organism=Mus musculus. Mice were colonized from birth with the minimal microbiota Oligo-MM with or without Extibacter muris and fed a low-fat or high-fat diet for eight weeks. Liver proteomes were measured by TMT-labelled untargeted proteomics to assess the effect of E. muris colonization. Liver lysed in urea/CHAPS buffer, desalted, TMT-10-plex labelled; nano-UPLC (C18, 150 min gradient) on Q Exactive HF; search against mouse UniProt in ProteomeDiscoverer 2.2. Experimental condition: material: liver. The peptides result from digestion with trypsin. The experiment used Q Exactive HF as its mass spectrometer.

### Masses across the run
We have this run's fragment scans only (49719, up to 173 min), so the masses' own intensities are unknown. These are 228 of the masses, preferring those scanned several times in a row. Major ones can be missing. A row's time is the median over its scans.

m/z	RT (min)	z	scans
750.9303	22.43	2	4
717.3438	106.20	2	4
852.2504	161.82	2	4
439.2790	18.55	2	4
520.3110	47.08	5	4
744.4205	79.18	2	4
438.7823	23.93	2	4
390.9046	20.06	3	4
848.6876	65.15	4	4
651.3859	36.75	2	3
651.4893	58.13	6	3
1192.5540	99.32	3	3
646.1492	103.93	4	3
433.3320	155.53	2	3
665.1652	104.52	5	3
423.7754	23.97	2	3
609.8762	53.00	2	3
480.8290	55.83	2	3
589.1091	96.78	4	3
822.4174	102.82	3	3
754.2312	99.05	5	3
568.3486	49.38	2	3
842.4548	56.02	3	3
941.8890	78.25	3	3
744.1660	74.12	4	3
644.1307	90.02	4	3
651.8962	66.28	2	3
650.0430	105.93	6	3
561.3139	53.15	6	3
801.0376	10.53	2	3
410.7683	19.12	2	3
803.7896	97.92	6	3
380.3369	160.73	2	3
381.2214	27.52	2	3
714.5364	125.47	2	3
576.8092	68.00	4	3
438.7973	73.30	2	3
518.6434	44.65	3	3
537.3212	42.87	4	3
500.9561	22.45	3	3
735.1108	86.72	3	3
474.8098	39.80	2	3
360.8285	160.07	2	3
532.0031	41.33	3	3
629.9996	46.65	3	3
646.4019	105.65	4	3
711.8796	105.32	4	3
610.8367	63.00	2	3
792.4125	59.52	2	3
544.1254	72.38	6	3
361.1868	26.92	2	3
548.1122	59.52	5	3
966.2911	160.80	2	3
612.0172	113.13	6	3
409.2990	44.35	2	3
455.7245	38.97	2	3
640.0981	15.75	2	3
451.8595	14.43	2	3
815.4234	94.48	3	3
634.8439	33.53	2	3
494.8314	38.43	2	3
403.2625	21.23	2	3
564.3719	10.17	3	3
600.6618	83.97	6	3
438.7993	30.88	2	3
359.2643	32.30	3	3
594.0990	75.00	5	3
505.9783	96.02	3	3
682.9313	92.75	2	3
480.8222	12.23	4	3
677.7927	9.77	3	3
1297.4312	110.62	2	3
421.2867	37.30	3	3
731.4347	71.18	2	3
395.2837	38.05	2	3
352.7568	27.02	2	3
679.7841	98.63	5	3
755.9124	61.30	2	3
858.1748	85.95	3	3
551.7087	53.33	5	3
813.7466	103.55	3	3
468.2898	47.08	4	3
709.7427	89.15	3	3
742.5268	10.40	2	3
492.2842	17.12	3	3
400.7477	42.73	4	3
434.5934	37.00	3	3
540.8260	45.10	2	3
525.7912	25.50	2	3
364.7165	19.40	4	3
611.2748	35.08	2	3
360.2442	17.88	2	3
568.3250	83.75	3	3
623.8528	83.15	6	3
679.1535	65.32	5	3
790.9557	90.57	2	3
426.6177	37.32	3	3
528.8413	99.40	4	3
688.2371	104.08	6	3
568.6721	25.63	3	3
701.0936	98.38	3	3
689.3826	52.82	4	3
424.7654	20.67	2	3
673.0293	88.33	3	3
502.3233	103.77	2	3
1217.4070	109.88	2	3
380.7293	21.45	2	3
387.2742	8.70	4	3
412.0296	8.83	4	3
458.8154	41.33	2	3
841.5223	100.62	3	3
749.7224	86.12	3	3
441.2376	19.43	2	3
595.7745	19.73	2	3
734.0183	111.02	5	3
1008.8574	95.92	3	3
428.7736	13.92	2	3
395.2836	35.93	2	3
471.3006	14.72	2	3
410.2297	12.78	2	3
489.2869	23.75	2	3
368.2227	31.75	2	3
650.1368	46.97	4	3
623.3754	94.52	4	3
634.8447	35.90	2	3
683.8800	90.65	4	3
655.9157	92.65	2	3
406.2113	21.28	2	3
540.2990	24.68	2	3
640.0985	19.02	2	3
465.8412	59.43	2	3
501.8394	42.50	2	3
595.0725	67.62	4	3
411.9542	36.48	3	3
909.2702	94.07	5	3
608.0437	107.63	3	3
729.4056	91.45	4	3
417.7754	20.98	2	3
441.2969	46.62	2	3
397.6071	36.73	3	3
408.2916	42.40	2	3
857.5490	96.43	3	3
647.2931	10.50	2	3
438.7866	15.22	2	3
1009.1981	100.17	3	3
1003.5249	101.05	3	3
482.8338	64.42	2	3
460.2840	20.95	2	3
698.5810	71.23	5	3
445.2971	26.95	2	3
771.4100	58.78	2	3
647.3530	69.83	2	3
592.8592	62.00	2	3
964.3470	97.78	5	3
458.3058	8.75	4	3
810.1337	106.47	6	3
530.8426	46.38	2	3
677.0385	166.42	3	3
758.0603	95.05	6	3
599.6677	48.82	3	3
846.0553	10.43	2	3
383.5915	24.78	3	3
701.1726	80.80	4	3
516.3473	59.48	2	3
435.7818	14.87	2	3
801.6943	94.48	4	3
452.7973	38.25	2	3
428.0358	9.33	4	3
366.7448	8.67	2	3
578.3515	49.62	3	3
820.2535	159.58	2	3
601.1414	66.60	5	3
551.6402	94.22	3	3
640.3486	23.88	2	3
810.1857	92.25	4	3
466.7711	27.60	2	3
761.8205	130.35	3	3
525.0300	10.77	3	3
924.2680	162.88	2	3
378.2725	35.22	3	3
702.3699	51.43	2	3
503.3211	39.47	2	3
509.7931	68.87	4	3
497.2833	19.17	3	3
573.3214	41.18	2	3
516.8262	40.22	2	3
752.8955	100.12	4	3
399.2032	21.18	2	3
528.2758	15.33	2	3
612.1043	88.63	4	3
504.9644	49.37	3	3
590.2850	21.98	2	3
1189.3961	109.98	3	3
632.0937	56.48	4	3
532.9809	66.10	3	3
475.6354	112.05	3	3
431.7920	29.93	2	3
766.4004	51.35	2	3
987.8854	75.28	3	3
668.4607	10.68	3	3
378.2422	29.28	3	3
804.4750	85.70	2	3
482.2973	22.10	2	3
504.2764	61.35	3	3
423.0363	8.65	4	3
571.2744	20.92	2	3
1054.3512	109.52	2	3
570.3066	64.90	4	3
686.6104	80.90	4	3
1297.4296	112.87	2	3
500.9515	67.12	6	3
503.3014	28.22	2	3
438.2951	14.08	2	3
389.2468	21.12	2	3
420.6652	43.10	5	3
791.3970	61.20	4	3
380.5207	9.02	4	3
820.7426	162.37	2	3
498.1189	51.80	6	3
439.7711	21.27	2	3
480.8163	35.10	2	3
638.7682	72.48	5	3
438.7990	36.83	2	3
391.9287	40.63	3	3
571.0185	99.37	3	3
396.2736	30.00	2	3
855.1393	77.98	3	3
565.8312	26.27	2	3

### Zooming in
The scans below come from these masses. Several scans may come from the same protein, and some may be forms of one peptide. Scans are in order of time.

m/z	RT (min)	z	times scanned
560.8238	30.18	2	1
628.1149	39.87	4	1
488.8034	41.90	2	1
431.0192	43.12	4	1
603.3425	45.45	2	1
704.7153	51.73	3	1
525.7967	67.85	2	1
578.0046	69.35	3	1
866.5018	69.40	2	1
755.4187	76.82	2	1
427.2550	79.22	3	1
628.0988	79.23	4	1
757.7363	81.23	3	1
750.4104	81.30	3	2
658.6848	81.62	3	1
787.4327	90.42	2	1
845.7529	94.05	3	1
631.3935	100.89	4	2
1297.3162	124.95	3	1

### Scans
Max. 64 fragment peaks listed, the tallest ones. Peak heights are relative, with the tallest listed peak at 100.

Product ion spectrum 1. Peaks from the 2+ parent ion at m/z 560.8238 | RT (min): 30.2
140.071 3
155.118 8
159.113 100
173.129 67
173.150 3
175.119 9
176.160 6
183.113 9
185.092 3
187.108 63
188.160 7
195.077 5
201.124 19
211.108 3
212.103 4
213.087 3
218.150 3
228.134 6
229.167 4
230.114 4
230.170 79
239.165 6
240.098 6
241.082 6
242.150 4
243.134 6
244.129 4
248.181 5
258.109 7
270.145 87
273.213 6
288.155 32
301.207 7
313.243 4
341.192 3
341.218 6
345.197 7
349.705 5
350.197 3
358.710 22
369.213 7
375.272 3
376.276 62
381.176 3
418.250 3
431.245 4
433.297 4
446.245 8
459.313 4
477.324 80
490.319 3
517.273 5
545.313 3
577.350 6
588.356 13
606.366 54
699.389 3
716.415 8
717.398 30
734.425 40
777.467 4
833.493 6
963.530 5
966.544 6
Peak identities: 376.276 y1 +K(+229.16) | 477.324 y2 +T | 606.366 y3 +E | 734.425 y4 +Q | 833.493 y5 +V | 187.108 b2 +SV | 288.155 b3 +T | 459.313 y2-H2O | 588.356 y3-H2O | 716.415 y4-H2O | 717.398 y4-NH3 | 358.710 y4-H2O²⁺ | 270.145 b3-H2O | 369.213 b4-H2O | 159.113 a2 | 173.129 int. VT-CO | 183.113 int. VT-H2O | 201.124 int. VT | 228.134 int. VQ | 230.114 int. QE-CO | 240.098 int. QE-H2O | 258.109 int. QE | 230.170 tag ion
Top hit: SVTVQETK(+229.16)
Chance of being right: 0.99

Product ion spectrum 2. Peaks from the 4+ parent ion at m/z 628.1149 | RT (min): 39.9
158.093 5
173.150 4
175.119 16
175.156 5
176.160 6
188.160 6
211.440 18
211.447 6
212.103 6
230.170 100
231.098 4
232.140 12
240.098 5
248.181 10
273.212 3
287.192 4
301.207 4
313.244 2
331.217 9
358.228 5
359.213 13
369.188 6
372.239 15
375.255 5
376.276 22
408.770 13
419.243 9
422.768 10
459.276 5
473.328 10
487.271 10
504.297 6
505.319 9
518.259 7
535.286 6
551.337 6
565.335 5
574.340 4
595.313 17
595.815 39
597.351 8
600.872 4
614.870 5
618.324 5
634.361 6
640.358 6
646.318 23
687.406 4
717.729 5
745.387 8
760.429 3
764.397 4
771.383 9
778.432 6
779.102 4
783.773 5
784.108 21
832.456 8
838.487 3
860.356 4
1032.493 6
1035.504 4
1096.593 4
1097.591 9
Peak identities: 376.276 y1 +K(+229.16) | 505.319 y2 +E | 634.361 y3 +E | 640.358 y7²⁺ | 832.456 y11²⁺ | 359.213 b1 +(+229.16)-E | 487.271 b2 +Q | 422.768 b3²⁺ +K(+229.16) | 565.335 b6²⁺ +PST | 614.870 b7²⁺ +V | 459.276 a2 | 230.170 tag ion
Top hit: (+229.16)-EQK(+229.16)PSTVAC(+57.02)GK(+229.16)EEK(+229.16) as its M+2 isotope
Chance of being right: 0.99

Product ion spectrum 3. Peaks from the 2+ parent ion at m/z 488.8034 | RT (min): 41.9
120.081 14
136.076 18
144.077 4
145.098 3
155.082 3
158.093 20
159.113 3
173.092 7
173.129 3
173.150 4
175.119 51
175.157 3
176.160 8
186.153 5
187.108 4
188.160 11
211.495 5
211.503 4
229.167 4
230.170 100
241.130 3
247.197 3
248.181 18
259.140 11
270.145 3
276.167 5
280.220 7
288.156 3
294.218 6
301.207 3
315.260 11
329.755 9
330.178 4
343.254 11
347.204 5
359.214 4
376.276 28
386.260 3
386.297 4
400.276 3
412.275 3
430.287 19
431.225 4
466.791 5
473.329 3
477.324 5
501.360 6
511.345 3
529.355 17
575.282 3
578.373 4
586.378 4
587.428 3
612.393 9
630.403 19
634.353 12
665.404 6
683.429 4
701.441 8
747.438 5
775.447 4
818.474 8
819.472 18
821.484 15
Peak identities: 175.119 y1 +R | 276.167 y2 +T | 347.204 y3 +A | 634.353 y6 +SVT | 343.254 b1 +(+229.16)-L | 430.287 b2 +S | 529.355 b3 +V | 630.403 b4 +T | 701.441 b5 +A | 158.093 y1-NH3 | 259.140 y2-NH3 | 330.178 y3-NH3 | 431.225 y4-NH3 | 412.275 b2-H2O | 511.345 b3-H2O | 612.393 b4-H2O | 683.429 b5-H2O | 315.260 a1 | 501.360 a3 | 270.145 int. SVT-H2O | 288.156 int. SVT | 230.170 tag ion
Top hit: (+229.16)-LSVTATR
Chance of being right: 0.99

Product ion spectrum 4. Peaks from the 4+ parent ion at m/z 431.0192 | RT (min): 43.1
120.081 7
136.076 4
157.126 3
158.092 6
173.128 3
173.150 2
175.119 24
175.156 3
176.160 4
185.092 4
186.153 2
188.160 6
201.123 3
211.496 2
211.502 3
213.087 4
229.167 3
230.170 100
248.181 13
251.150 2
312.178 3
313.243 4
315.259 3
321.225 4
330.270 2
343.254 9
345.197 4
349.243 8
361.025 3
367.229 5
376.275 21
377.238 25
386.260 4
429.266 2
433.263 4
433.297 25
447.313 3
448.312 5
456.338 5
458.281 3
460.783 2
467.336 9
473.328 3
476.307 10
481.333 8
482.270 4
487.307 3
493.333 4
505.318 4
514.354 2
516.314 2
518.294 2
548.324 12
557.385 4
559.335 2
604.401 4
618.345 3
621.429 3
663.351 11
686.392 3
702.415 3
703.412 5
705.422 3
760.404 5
Peak identities: 376.275 y1 +K(+229.16) | 433.297 y2 +G | 548.324 y3 +D | 663.351 y4 +D | 760.404 y5 +P | 559.335 y6²⁺ +K(+229.16) | 604.401 b3 +FVK(+229.16) | 481.333 b4²⁺ +K(+229.16) | 321.225 b4³⁺ | 120.081 Imm-F | 230.170 tag ion
Top hit: FVK(+229.16)K(+229.16)PDDGK(+229.16)
Chance of being right: 0.99

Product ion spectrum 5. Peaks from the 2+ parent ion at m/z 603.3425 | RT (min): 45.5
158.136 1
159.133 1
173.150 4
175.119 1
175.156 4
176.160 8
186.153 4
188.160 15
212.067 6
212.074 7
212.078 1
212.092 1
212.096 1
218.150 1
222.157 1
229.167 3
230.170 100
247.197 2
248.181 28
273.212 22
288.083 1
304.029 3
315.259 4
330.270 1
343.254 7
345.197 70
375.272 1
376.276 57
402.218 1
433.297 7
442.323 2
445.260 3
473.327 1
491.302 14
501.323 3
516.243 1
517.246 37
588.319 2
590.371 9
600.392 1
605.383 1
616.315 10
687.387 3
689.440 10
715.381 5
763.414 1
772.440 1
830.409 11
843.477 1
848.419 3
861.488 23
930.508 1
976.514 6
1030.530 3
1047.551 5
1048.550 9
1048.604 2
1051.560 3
Peak identities: 376.276 y1 +K(+229.16) | 491.302 y2 +D | 590.371 y3 +V | 689.440 y4 +V | 861.488 y6 +GD | 345.197 b1 +(+229.16)-N(+0.98) | 402.218 b2 +G | 517.246 b3 +D | 616.315 b4 +V | 715.381 b5 +V | 830.409 b6 +D | 843.477 y6-H2O | 588.319 a4 | 687.387 a5 | 230.170 tag ion
Top hit: (+229.16)-N(+0.98)GDVVDK(+229.16)
Chance of being right: 0.99

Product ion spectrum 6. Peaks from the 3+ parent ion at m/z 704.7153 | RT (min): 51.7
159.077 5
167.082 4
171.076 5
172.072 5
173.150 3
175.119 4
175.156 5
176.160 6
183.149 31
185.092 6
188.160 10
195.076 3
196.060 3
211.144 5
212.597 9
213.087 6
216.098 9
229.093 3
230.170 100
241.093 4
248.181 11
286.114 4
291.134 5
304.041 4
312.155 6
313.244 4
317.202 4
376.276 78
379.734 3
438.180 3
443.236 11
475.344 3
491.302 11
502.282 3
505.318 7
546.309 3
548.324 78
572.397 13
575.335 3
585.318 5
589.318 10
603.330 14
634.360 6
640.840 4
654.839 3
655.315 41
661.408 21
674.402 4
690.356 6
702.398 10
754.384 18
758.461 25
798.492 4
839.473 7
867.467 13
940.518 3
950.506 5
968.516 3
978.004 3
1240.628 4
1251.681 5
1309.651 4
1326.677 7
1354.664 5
Peak identities: 376.276 y1 +K(+229.16) | 505.318 y2 +E | 634.360 y3 +E | 317.202 b1 +(+229.16)-S | 589.318 b6²⁺ | 654.839 b7²⁺ +M | 690.356 b8²⁺ +A | 230.170 tag ion
Top hit: (+229.16)-SMEK(+229.16)ENMAVEEK(+229.16)
Chance of being right: 0.99

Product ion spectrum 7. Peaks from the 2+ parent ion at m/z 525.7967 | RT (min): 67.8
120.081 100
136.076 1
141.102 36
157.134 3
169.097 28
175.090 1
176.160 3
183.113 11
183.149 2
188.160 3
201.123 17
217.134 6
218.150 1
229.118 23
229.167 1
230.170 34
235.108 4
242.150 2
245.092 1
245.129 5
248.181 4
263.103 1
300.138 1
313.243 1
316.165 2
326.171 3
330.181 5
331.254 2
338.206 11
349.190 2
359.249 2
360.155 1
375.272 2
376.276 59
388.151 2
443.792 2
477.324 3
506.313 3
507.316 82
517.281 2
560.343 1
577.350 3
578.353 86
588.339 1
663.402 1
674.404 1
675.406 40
Peak identities: 376.276 y1 +K(+229.16) | 507.316 y2 +M | 578.353 y3 +A | 675.406 y4 +P | 338.206 y4²⁺ | 229.118 b2 +LD | 359.249 y1-NH3 | 560.343 y3-H2O | 201.123 a2 | 517.281 precursor-NH3²⁺ | 141.102 int. PA-CO | 169.097 int. PA | 217.134 int. FP-CO | 235.108 int. DF-CO | 245.129 int. FP | 263.103 int. DF | 300.138 int. PAM | 316.165 int. FPA | 360.155 int. DFP | 120.081 Imm-F | 230.170 tag ion
Top hit: LDFPAMK(+229.16)
Chance of being right: 0.95

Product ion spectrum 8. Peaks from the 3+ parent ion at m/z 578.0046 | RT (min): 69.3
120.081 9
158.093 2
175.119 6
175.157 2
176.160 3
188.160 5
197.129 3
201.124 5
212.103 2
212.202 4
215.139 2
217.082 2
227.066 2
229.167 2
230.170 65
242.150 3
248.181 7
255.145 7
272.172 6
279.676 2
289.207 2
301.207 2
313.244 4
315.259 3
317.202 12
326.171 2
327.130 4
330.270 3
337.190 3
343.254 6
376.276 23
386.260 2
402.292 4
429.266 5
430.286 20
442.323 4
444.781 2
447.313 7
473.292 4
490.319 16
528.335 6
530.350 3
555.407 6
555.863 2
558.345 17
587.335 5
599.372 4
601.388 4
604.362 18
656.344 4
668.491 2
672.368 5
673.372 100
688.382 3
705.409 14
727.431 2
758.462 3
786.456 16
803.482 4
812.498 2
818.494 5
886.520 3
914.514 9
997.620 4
Peak identities: 376.276 y1 +K(+229.16) | 490.319 y2 +N | 604.362 y3 +N | 705.409 y4 +T | 818.494 y5 +L | 317.202 b1 +(+229.16)-S | 430.286 b2 +L | 558.345 b3 +Q | 673.372 b4 +D | 786.456 b5 +L | 914.514 b6 +Q | 473.292 y2-NH3 | 587.335 y3-NH3 | 688.382 y4-NH3 | 656.344 b4-NH3 | 289.207 a1 | 402.292 a2 | 530.350 a3 | 758.462 a5 | 886.520 a6 | 197.129 int. LT-H2O | 215.139 int. LT | 242.150 int. LQ | 230.170 tag ion
Top hit: (+229.16)-SLQDLQLTNNK(+229.16)
Chance of being right: 0.99

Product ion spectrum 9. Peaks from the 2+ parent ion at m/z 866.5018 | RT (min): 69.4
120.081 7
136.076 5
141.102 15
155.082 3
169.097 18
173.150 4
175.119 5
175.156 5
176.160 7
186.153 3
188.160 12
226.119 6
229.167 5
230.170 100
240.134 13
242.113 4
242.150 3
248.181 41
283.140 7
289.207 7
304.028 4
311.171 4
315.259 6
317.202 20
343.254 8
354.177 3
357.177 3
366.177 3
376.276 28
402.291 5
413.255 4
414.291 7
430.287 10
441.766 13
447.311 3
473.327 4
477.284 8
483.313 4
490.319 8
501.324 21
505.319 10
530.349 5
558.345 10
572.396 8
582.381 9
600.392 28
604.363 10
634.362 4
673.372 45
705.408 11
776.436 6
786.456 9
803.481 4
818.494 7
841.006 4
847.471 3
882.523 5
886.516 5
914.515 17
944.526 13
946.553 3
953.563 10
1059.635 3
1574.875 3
Same neutral mass as scan 8, in a different charge state and at about the same time. Shared peaks include scan 8's b4, b5, b6, y1, y2, y3, y4 and y5.
Peak identities: 376.276 y1 +K(+229.16) | 490.319 y2 +N | 604.363 y3 +N | 705.408 y4 +T | 818.494 y5 +L | 946.553 y6 +Q | 1059.635 y7 +L | 317.202 b1 +(+229.16)-S | 430.287 b2 +L | 558.345 b3 +Q | 673.372 b4 +D | 786.456 b5 +L | 914.515 b6 +Q | 289.207 a1 | 402.291 a2 | 530.349 a3 | 886.516 a6 | 357.177 int. LQD | 230.170 tag ion
Top hit: (+229.16)-SLQDLQLTNNK(+229.16)
Chance of being right: 0.99

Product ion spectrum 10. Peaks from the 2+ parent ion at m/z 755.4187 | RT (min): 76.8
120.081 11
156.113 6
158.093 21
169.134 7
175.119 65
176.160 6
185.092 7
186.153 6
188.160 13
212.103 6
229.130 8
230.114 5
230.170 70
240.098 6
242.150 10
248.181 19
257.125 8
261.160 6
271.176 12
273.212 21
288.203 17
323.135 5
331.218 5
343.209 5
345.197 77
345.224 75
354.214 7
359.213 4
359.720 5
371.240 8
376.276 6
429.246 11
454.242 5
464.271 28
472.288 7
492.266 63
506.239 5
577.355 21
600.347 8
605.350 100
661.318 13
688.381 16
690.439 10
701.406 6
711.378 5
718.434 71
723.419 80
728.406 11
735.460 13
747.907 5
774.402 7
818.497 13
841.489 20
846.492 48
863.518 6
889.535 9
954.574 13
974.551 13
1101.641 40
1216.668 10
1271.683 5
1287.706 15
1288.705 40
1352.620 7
Peak identities: 175.119 y1 +R | 288.203 y2 +L | 345.197 b1 +(+229.16)-D | 492.266 b2 +F | 605.350 b3 +L | 718.434 b4 +L | 846.492 b5 +Q | 974.551 b6 +Q | 158.093 y1-NH3 | 271.176 y2-NH3 | 371.240 y3-CH4SO | 472.288 y4-CH4SO | 600.347 y5-CH4SO | 728.406 y6-CH4SO | 841.489 y7-CH4SO | 954.574 y8-CH4SO | 1101.641 y9-CH4SO | 464.271 a2 | 577.355 a3 | 690.439 a4 | 818.497 a5 | 723.419 precursor-CH4SO²⁺ | 212.103 int. QT-H2O | 229.130 int. QQ-CO | 230.114 int. QT | 242.150 int. LQ | 257.125 int. QQ | 261.160 int. FL | 120.081 Imm-F | 230.170 tag ion
Top hit: (+229.16)-DFLLQQTM(+15.99)LR
Chance of being right: 0.99

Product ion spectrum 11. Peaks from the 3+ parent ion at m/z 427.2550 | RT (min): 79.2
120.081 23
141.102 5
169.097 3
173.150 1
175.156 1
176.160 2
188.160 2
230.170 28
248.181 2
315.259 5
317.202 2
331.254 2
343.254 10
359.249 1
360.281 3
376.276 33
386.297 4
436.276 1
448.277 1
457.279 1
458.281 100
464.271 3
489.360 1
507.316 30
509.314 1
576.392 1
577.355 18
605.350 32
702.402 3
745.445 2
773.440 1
Against scan 7, the neutral mass is about 229.16 Da heavier. Recurring here: that scan's y1 and y2. Shifted by that mass: scan 7's b2 to 458.281.
Peak identities: 376.276 y1 +K(+229.16) | 507.316 y2 +M | 343.254 b1 +(+229.16)-L | 458.281 b2 +D | 605.350 b3 +F | 702.402 b4 +P | 773.440 b5 +A | 359.249 y1-NH3 | 315.259 a1 | 577.355 a3 | 745.445 a5 | 141.102 int. PA-CO | 169.097 int. PA | 120.081 Imm-F | 230.170 tag ion
Top hit: (+229.16)-LDFPAMK(+229.16)
Chance of being right: 0.99

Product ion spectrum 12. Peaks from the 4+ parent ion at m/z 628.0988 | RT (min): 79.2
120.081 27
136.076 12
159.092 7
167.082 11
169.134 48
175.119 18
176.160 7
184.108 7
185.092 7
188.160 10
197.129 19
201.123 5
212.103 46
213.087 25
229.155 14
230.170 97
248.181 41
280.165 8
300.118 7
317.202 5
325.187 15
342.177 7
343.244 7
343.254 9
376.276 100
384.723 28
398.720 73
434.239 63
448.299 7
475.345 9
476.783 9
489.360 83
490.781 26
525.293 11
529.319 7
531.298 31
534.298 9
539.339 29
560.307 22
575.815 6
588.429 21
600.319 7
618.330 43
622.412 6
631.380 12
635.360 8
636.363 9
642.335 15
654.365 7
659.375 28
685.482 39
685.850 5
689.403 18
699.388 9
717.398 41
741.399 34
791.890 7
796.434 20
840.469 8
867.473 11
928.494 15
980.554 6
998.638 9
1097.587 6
Peak identities: 376.276 y1 +K(+229.16) | 489.360 y2 +L | 588.429 y3 +V | 685.482 y4 +P | 343.244 y4²⁺ | 343.254 b1 +(+229.16)-I | 560.307 b3 +GC(+57.02) | 659.375 b4 +V | 796.434 b5 +H | 398.720 b5²⁺ | 867.473 b6 +A | 434.239 b6²⁺ | 980.554 b7 +I | 490.781 b7²⁺ | 534.298 b8²⁺ +S | 642.335 b10²⁺ +TD | 685.850 b11²⁺ +S | 791.890 b13²⁺ +PD | 525.293 b8-H2O²⁺ | 575.815 b9-H2O²⁺ | 631.380 a4 | 167.082 int. SP-H2O | 169.134 int. PV-CO | 185.092 int. SP | 197.129 int. PV | 201.123 int. IS | 213.087 int. PD | 300.118 int. DSP | 230.170 tag ion
Top hit: (+229.16)-IGC(+57.02)VHAISTDSPDLEPVLK(+229.16)
Chance of being right: 0.99

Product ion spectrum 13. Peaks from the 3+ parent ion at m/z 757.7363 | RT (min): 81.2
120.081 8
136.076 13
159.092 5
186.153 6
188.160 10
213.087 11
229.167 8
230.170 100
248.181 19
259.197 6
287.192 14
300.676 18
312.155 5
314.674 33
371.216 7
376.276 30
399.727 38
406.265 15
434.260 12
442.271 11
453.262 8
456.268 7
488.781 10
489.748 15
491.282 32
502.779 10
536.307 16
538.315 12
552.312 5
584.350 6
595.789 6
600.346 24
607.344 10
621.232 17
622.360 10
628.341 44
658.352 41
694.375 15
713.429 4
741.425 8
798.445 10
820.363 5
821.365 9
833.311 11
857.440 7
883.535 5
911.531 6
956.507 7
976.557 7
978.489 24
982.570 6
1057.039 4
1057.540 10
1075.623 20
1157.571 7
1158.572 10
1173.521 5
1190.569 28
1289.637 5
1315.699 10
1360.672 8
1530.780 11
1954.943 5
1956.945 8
Peak identities: 376.276 y1 +K(+229.16) | 536.307 y2 +C(+57.02) | 607.344 y3 +A | 694.375 y4 +S | 857.440 y5 +Y | 956.507 y6 +V | 1190.569 y8 +PD(+21.98) | 595.789 y8²⁺ | 1289.637 y9 +V | 1360.672 y10 +A | 1530.780 y12 +GI | 287.192 b1 +(+229.16)-G | 434.260 b2 +F | 491.282 b3 +G | 628.341 b4 +H | 314.674 b4²⁺ | 741.425 b5 +I | 371.216 b5²⁺ | 798.445 b6 +G | 399.727 b6²⁺ | 911.531 b7 +I | 456.268 b7²⁺ | 982.570 b8 +A | 1315.699 b11 +VPD(+21.98) | 658.352 b11²⁺ | 259.197 a1 | 406.265 a2 | 600.346 a4 | 713.429 a5 | 883.535 a7 | 120.081 Imm-F | 136.076 Imm-Y | 230.170 tag ion
Top hit: (+229.16)-GFGHIGIAVPDVYSAC(+57.02)K(+229.16) + a sodium ion in place of a proton (+21.982 Da) (site open)
Chance of being right: 0.90

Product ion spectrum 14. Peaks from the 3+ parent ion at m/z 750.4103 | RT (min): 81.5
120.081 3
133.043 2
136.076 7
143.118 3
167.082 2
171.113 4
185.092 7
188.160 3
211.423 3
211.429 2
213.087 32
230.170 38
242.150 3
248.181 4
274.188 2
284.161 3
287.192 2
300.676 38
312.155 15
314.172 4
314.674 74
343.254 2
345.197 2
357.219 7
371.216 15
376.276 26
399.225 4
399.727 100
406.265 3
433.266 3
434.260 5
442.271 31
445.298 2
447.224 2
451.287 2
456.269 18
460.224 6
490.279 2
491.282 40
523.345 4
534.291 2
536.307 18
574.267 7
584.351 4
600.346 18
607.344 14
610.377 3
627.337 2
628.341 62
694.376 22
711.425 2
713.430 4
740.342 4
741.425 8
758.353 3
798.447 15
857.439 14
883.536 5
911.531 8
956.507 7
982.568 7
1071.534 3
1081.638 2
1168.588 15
Compared with scan 13, the neutral mass is about 21.98 Da lighter. Recurring here: that scan's b7²⁺, b8, y1, y2, y3, y4, y5 and y6. Moved by the same mass: scan 13's y8 to 1168.588.
Peak identities: 376.276 y1 +K(+229.16) | 536.307 y2 +C(+57.02) | 607.344 y3 +A | 694.376 y4 +S | 857.439 y5 +Y | 956.507 y6 +V | 1071.534 y7 +D | 1168.588 y8 +P | 287.192 b1 +(+229.16)-G | 434.260 b2 +F | 491.282 b3 +G | 628.341 b4 +H | 314.674 b4²⁺ | 741.425 b5 +I | 371.216 b5²⁺ | 798.447 b6 +G | 399.727 b6²⁺ | 911.531 b7 +I | 456.269 b7²⁺ | 982.568 b8 +A | 1081.638 b9 +V | 406.265 a2 | 600.346 a4 | 713.430 a5 | 883.536 a7 | 143.118 int. IG-CO | 171.113 int. IG | 185.092 int. PD-CO | 213.087 int. PD | 242.150 int. GIA | 312.155 int. VPD | 120.081 Imm-F | 133.043 Imm-C(cam) | 136.076 Imm-Y | 230.170 tag ion
Top hit: (+229.16)-GFGHIGIAVPDVYSAC(+57.02)K(+229.16)
Chance of being right: 0.99

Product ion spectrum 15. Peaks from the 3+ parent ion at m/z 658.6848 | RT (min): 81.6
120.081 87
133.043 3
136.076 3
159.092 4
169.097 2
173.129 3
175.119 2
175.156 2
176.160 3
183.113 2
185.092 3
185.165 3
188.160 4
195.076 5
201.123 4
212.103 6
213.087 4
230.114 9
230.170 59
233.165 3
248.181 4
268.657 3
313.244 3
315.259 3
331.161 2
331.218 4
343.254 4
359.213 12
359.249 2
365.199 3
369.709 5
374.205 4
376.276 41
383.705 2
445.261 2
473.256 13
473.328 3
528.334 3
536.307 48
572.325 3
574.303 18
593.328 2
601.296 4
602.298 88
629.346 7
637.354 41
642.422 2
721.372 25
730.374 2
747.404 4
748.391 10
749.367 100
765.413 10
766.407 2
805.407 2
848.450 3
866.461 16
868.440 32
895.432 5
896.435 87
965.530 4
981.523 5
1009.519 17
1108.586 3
Peak identities: 376.276 y1 +K(+229.16) | 536.307 y2 +C(+57.02) | 268.657 y2²⁺ | 637.354 y3 +T | 765.413 y4 +Q | 866.461 y5 +T | 965.530 y6 +V | 359.213 b1 +(+229.16)-E | 473.256 b2 +N | 602.298 b3 +E | 749.367 b4 +F | 896.435 b5 +F | 1009.519 b6 +I | 1108.586 b7 +V | 359.249 y1-NH3 | 747.404 y4-H2O | 748.391 y4-NH3 | 374.205 y4-H2O²⁺ | 848.450 y5-H2O | 331.218 a1 | 445.261 a2 | 574.303 a3 | 721.372 a4 | 868.440 a5 | 981.523 a6 | 173.129 int. VT-CO | 183.113 int. VT-H2O | 201.123 int. VT | 212.103 int. TQ-H2O | 230.114 int. TQ | 331.161 int. TQT | 120.081 Imm-F | 133.043 Imm-C(cam) | 230.170 tag ion
Top hit: (+229.16)-ENEFFIVTQTC(+57.02)K(+229.16)
Chance of being right: 0.99

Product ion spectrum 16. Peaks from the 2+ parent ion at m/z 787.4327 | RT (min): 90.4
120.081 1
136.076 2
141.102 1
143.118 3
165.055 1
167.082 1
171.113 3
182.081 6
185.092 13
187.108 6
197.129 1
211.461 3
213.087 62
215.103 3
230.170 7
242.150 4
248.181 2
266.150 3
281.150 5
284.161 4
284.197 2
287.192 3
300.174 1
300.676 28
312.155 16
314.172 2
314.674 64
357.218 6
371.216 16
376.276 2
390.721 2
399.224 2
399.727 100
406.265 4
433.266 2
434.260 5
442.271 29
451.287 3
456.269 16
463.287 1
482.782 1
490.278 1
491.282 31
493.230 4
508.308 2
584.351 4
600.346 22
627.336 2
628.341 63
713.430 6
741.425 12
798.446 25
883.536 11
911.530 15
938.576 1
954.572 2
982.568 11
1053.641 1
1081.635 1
Against scan 14, the neutral mass is about 675.36 Da lighter. Recurring here: scan 14's b4, b5, b6, b6²⁺, b7, b7²⁺, b8 and b9. Moved by the same mass: that scan's y5 to 182.081 (y1 here), y6 to 281.150 (y2 here), y8 to 493.230 (y4 here).
Peak identities: 182.081 y1 +Y | 281.150 y2 +V | 493.230 y4 +PD | 287.192 b1 +(+229.16)-G | 434.260 b2 +F | 491.282 b3 +G | 628.341 b4 +H | 741.425 b5 +I | 798.446 b6 +G | 399.727 b6²⁺ | 911.530 b7 +I | 456.269 b7²⁺ | 982.568 b8 +A | 1081.635 b9 +V | 390.721 b6-H2O²⁺ | 482.782 b8-H2O²⁺ | 406.265 a2 | 463.287 a3 | 600.346 a4 | 713.430 a5 | 883.536 a7 | 954.572 a8 | 1053.641 a9 | 143.118 int. IG-CO | 171.113 int. IG | 185.092 int. PD-CO | 187.108 int. DV-CO | 197.129 int. VP | 213.087 int. PD | 215.103 int. DV | 242.150 int. GIA | 284.197 int. IGI | 312.155 int. VPD | 120.081 Imm-F | 136.076 Imm-Y | 230.170 tag ion
Top hit: (+229.16)-GFGHIGIAVPDVY
Chance of being right: 0.99

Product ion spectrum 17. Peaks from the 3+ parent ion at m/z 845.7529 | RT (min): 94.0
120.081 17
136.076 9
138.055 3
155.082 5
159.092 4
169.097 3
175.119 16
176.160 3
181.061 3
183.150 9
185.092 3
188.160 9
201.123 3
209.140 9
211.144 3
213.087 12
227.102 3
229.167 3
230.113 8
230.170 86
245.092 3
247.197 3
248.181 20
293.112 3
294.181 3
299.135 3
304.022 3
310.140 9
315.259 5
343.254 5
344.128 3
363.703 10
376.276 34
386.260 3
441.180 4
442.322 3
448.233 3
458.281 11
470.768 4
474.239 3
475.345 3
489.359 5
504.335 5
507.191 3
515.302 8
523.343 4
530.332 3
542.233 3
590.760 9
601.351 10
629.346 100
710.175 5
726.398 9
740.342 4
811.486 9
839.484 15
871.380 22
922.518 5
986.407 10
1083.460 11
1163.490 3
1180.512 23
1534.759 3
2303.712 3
Peak identities: 175.119 y1 +R | 448.233 y3 +C(+57.02)L | 740.342 y5 +YE | 871.380 y6 +M | 986.407 y7 +D | 1083.460 y8 +P | 542.233 y8²⁺ | 1180.512 y9 +P | 590.760 y9²⁺ | 343.254 b1 +(+229.16)-L | 458.281 b2 +D | 515.302 b3 +G | 629.346 b4 +N | 726.398 b5 +P | 839.484 b6 +L | 1163.490 y9-NH3 | 922.518 b7-H2O | 315.259 a1 | 601.351 a4 | 811.486 a6 | 183.150 int. PL-CO | 185.092 int. PD-CO | 201.123 int. SL | 211.144 int. PL | 213.087 int. PD | 230.113 int. TQ | 293.112 int. YE | 310.140 int. PPD | 344.128 int. PDM | 441.180 int. PPDM | 507.191 int. PDMY | 136.076 Imm-Y | 230.170 tag ion
Top hit: (+229.16)-LDGNPLTQSSLPPDMYEC(+57.02)LR
Chance of being right: 0.99

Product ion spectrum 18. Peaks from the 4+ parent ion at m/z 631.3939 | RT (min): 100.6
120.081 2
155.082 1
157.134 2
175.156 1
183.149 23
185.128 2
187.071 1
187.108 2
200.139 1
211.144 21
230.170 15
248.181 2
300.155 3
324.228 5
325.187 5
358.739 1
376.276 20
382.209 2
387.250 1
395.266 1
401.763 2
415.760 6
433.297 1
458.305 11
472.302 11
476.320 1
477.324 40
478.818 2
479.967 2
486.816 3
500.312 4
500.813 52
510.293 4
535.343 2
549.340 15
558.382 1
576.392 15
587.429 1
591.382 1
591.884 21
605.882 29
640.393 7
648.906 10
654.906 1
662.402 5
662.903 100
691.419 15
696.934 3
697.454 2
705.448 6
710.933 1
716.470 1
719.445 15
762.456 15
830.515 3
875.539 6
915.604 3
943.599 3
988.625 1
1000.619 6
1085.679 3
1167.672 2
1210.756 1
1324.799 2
Peak identities: 376.276 y1 +K(+229.16) | 477.324 y2 +T | 576.392 y3 +V | 691.419 y4 +D | 762.456 y5 +A | 875.539 y6 +L | 988.625 y7 +L | 1085.679 y8 +P | 587.429 b1 +(+229.16)-K(+229.16) | 716.470 b2 +E | 358.739 b2²⁺ | 387.250 b3²⁺ +G | 830.515 b4 +G | 415.760 b4²⁺ | 943.599 b5 +L | 472.302 b5²⁺ | 1000.619 b6 +G | 500.813 b6²⁺ | 549.340 b7²⁺ +P | 1210.756 b8 +L | 605.882 b8²⁺ | 1324.799 b9 +N | 662.903 b9²⁺ | 719.445 b10²⁺ +I | 558.382 y3-H2O | 710.933 b10-NH3²⁺ | 915.604 a5 | 155.082 int. GP | 157.134 int. LA-CO | 183.149 int. PL-CO | 185.128 int. LA | 187.071 int. EG | 211.144 int. PL | 300.155 int. LAD | 324.228 int. IPL | 325.187 int. PLN | 382.209 int. GPLN | 395.266 int. PLLA | 510.293 int. PLLAD | 230.170 tag ion
Top hit: (+229.16)-K(+229.16)EGGLGPLNIPLLADVTK(+229.16)
Chance of being right: 0.99

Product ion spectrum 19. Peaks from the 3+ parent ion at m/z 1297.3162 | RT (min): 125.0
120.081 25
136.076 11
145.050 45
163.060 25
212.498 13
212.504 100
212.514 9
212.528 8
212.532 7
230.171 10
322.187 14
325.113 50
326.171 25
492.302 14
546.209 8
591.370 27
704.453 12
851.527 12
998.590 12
Peak identities: 322.187 y2 +FR | 492.302 b2 +(+229.16)-YV | 591.370 b3 +V | 704.453 b4 +L | 851.527 b5 +F | 998.590 b6 +F | 326.171 int. PLD | 120.081 Imm-F | 136.076 Imm-Y | 230.171 tag ion
Top hit: (+229.16)-YVVLFFYPLDFTFVC(+57.02)PTEIIAFSDHAEDFR as its M+2 isotope
Chance of being right: 0.60
Close rivals: none of these [0.40]

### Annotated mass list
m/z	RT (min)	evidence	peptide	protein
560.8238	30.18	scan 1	SVTVQETK(+229.16)	Kng1
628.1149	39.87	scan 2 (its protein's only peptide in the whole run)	(+229.16)-EQK(+229.16)PSTVAC(+57.02)GK(+229.16)EEK(+229.16) as its M+2 isotope	Larp4b (rests on one peptide)
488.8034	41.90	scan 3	(+229.16)-LSVTATR	Uqcrc2 (or a close relative)
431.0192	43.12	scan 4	FVK(+229.16)K(+229.16)PDDGK(+229.16)	Glo1
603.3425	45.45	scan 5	(+229.16)-N(+0.98)GDVVDK(+229.16)	Txn2
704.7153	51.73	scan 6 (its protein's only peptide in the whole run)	(+229.16)-SMEK(+229.16)ENMAVEEK(+229.16)	Ccdc9 (rests on one peptide)
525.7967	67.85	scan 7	LDFPAMK(+229.16)	Glo1
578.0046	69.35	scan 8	(+229.16)-SLQDLQLTNNK(+229.16)	Lum
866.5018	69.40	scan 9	(+229.16)-SLQDLQLTNNK(+229.16)	Lum
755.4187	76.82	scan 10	(+229.16)-DFLLQQTM(+15.99)LR	Glo1
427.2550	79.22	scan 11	(+229.16)-LDFPAMK(+229.16)	Glo1
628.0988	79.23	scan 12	(+229.16)-IGC(+57.02)VHAISTDSPDLEPVLK(+229.16)	Kng1
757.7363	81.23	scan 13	(+229.16)-GFGHIGIAVPDVYSAC(+57.02)K(+229.16) and a sodium ion in place of a proton (+21.982 Da), position not fixed by the fragments	Glo1
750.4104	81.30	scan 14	(+229.16)-GFGHIGIAVPDVYSAC(+57.02)K(+229.16)	Glo1
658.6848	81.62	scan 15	(+229.16)-ENEFFIVTQTC(+57.02)K(+229.16)	Kng1
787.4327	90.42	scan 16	(+229.16)-GFGHIGIAVPDVY	Glo1
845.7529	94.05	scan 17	(+229.16)-LDGNPLTQSSLPPDMYEC(+57.02)LR	Lum
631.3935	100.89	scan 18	(+229.16)-K(+229.16)EGGLGPLNIPLLADVTK(+229.16)	Prdx2
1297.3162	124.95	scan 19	(+229.16)-YVVLFFYPLDFTFVC(+57.02)PTEIIAFSDHAEDFR as its M+2 isotope (uncertain)	Prdx2, if the peptide is right

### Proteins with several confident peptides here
- Scans 1, 12 and 15: 3 peptides of Kininogen-1 (Kng1, O08677). These scans cover residues 115-126, 142-160 and 389-396 of its 661 residues.
- Scans 4, 7, 10, 11, 13, 14 and 16: 5 peptides of Lactoylglutathione lyase (Glo1, Q9CPU0). These scans cover residues 29-38, 61-67, 124-140 and 149-157 of its 184 residues.
- Scans 8, 9 and 17: 2 peptides of Lumican (Lum, P51885). These scans cover residues 138-148 and 311-330 of its 338 residues.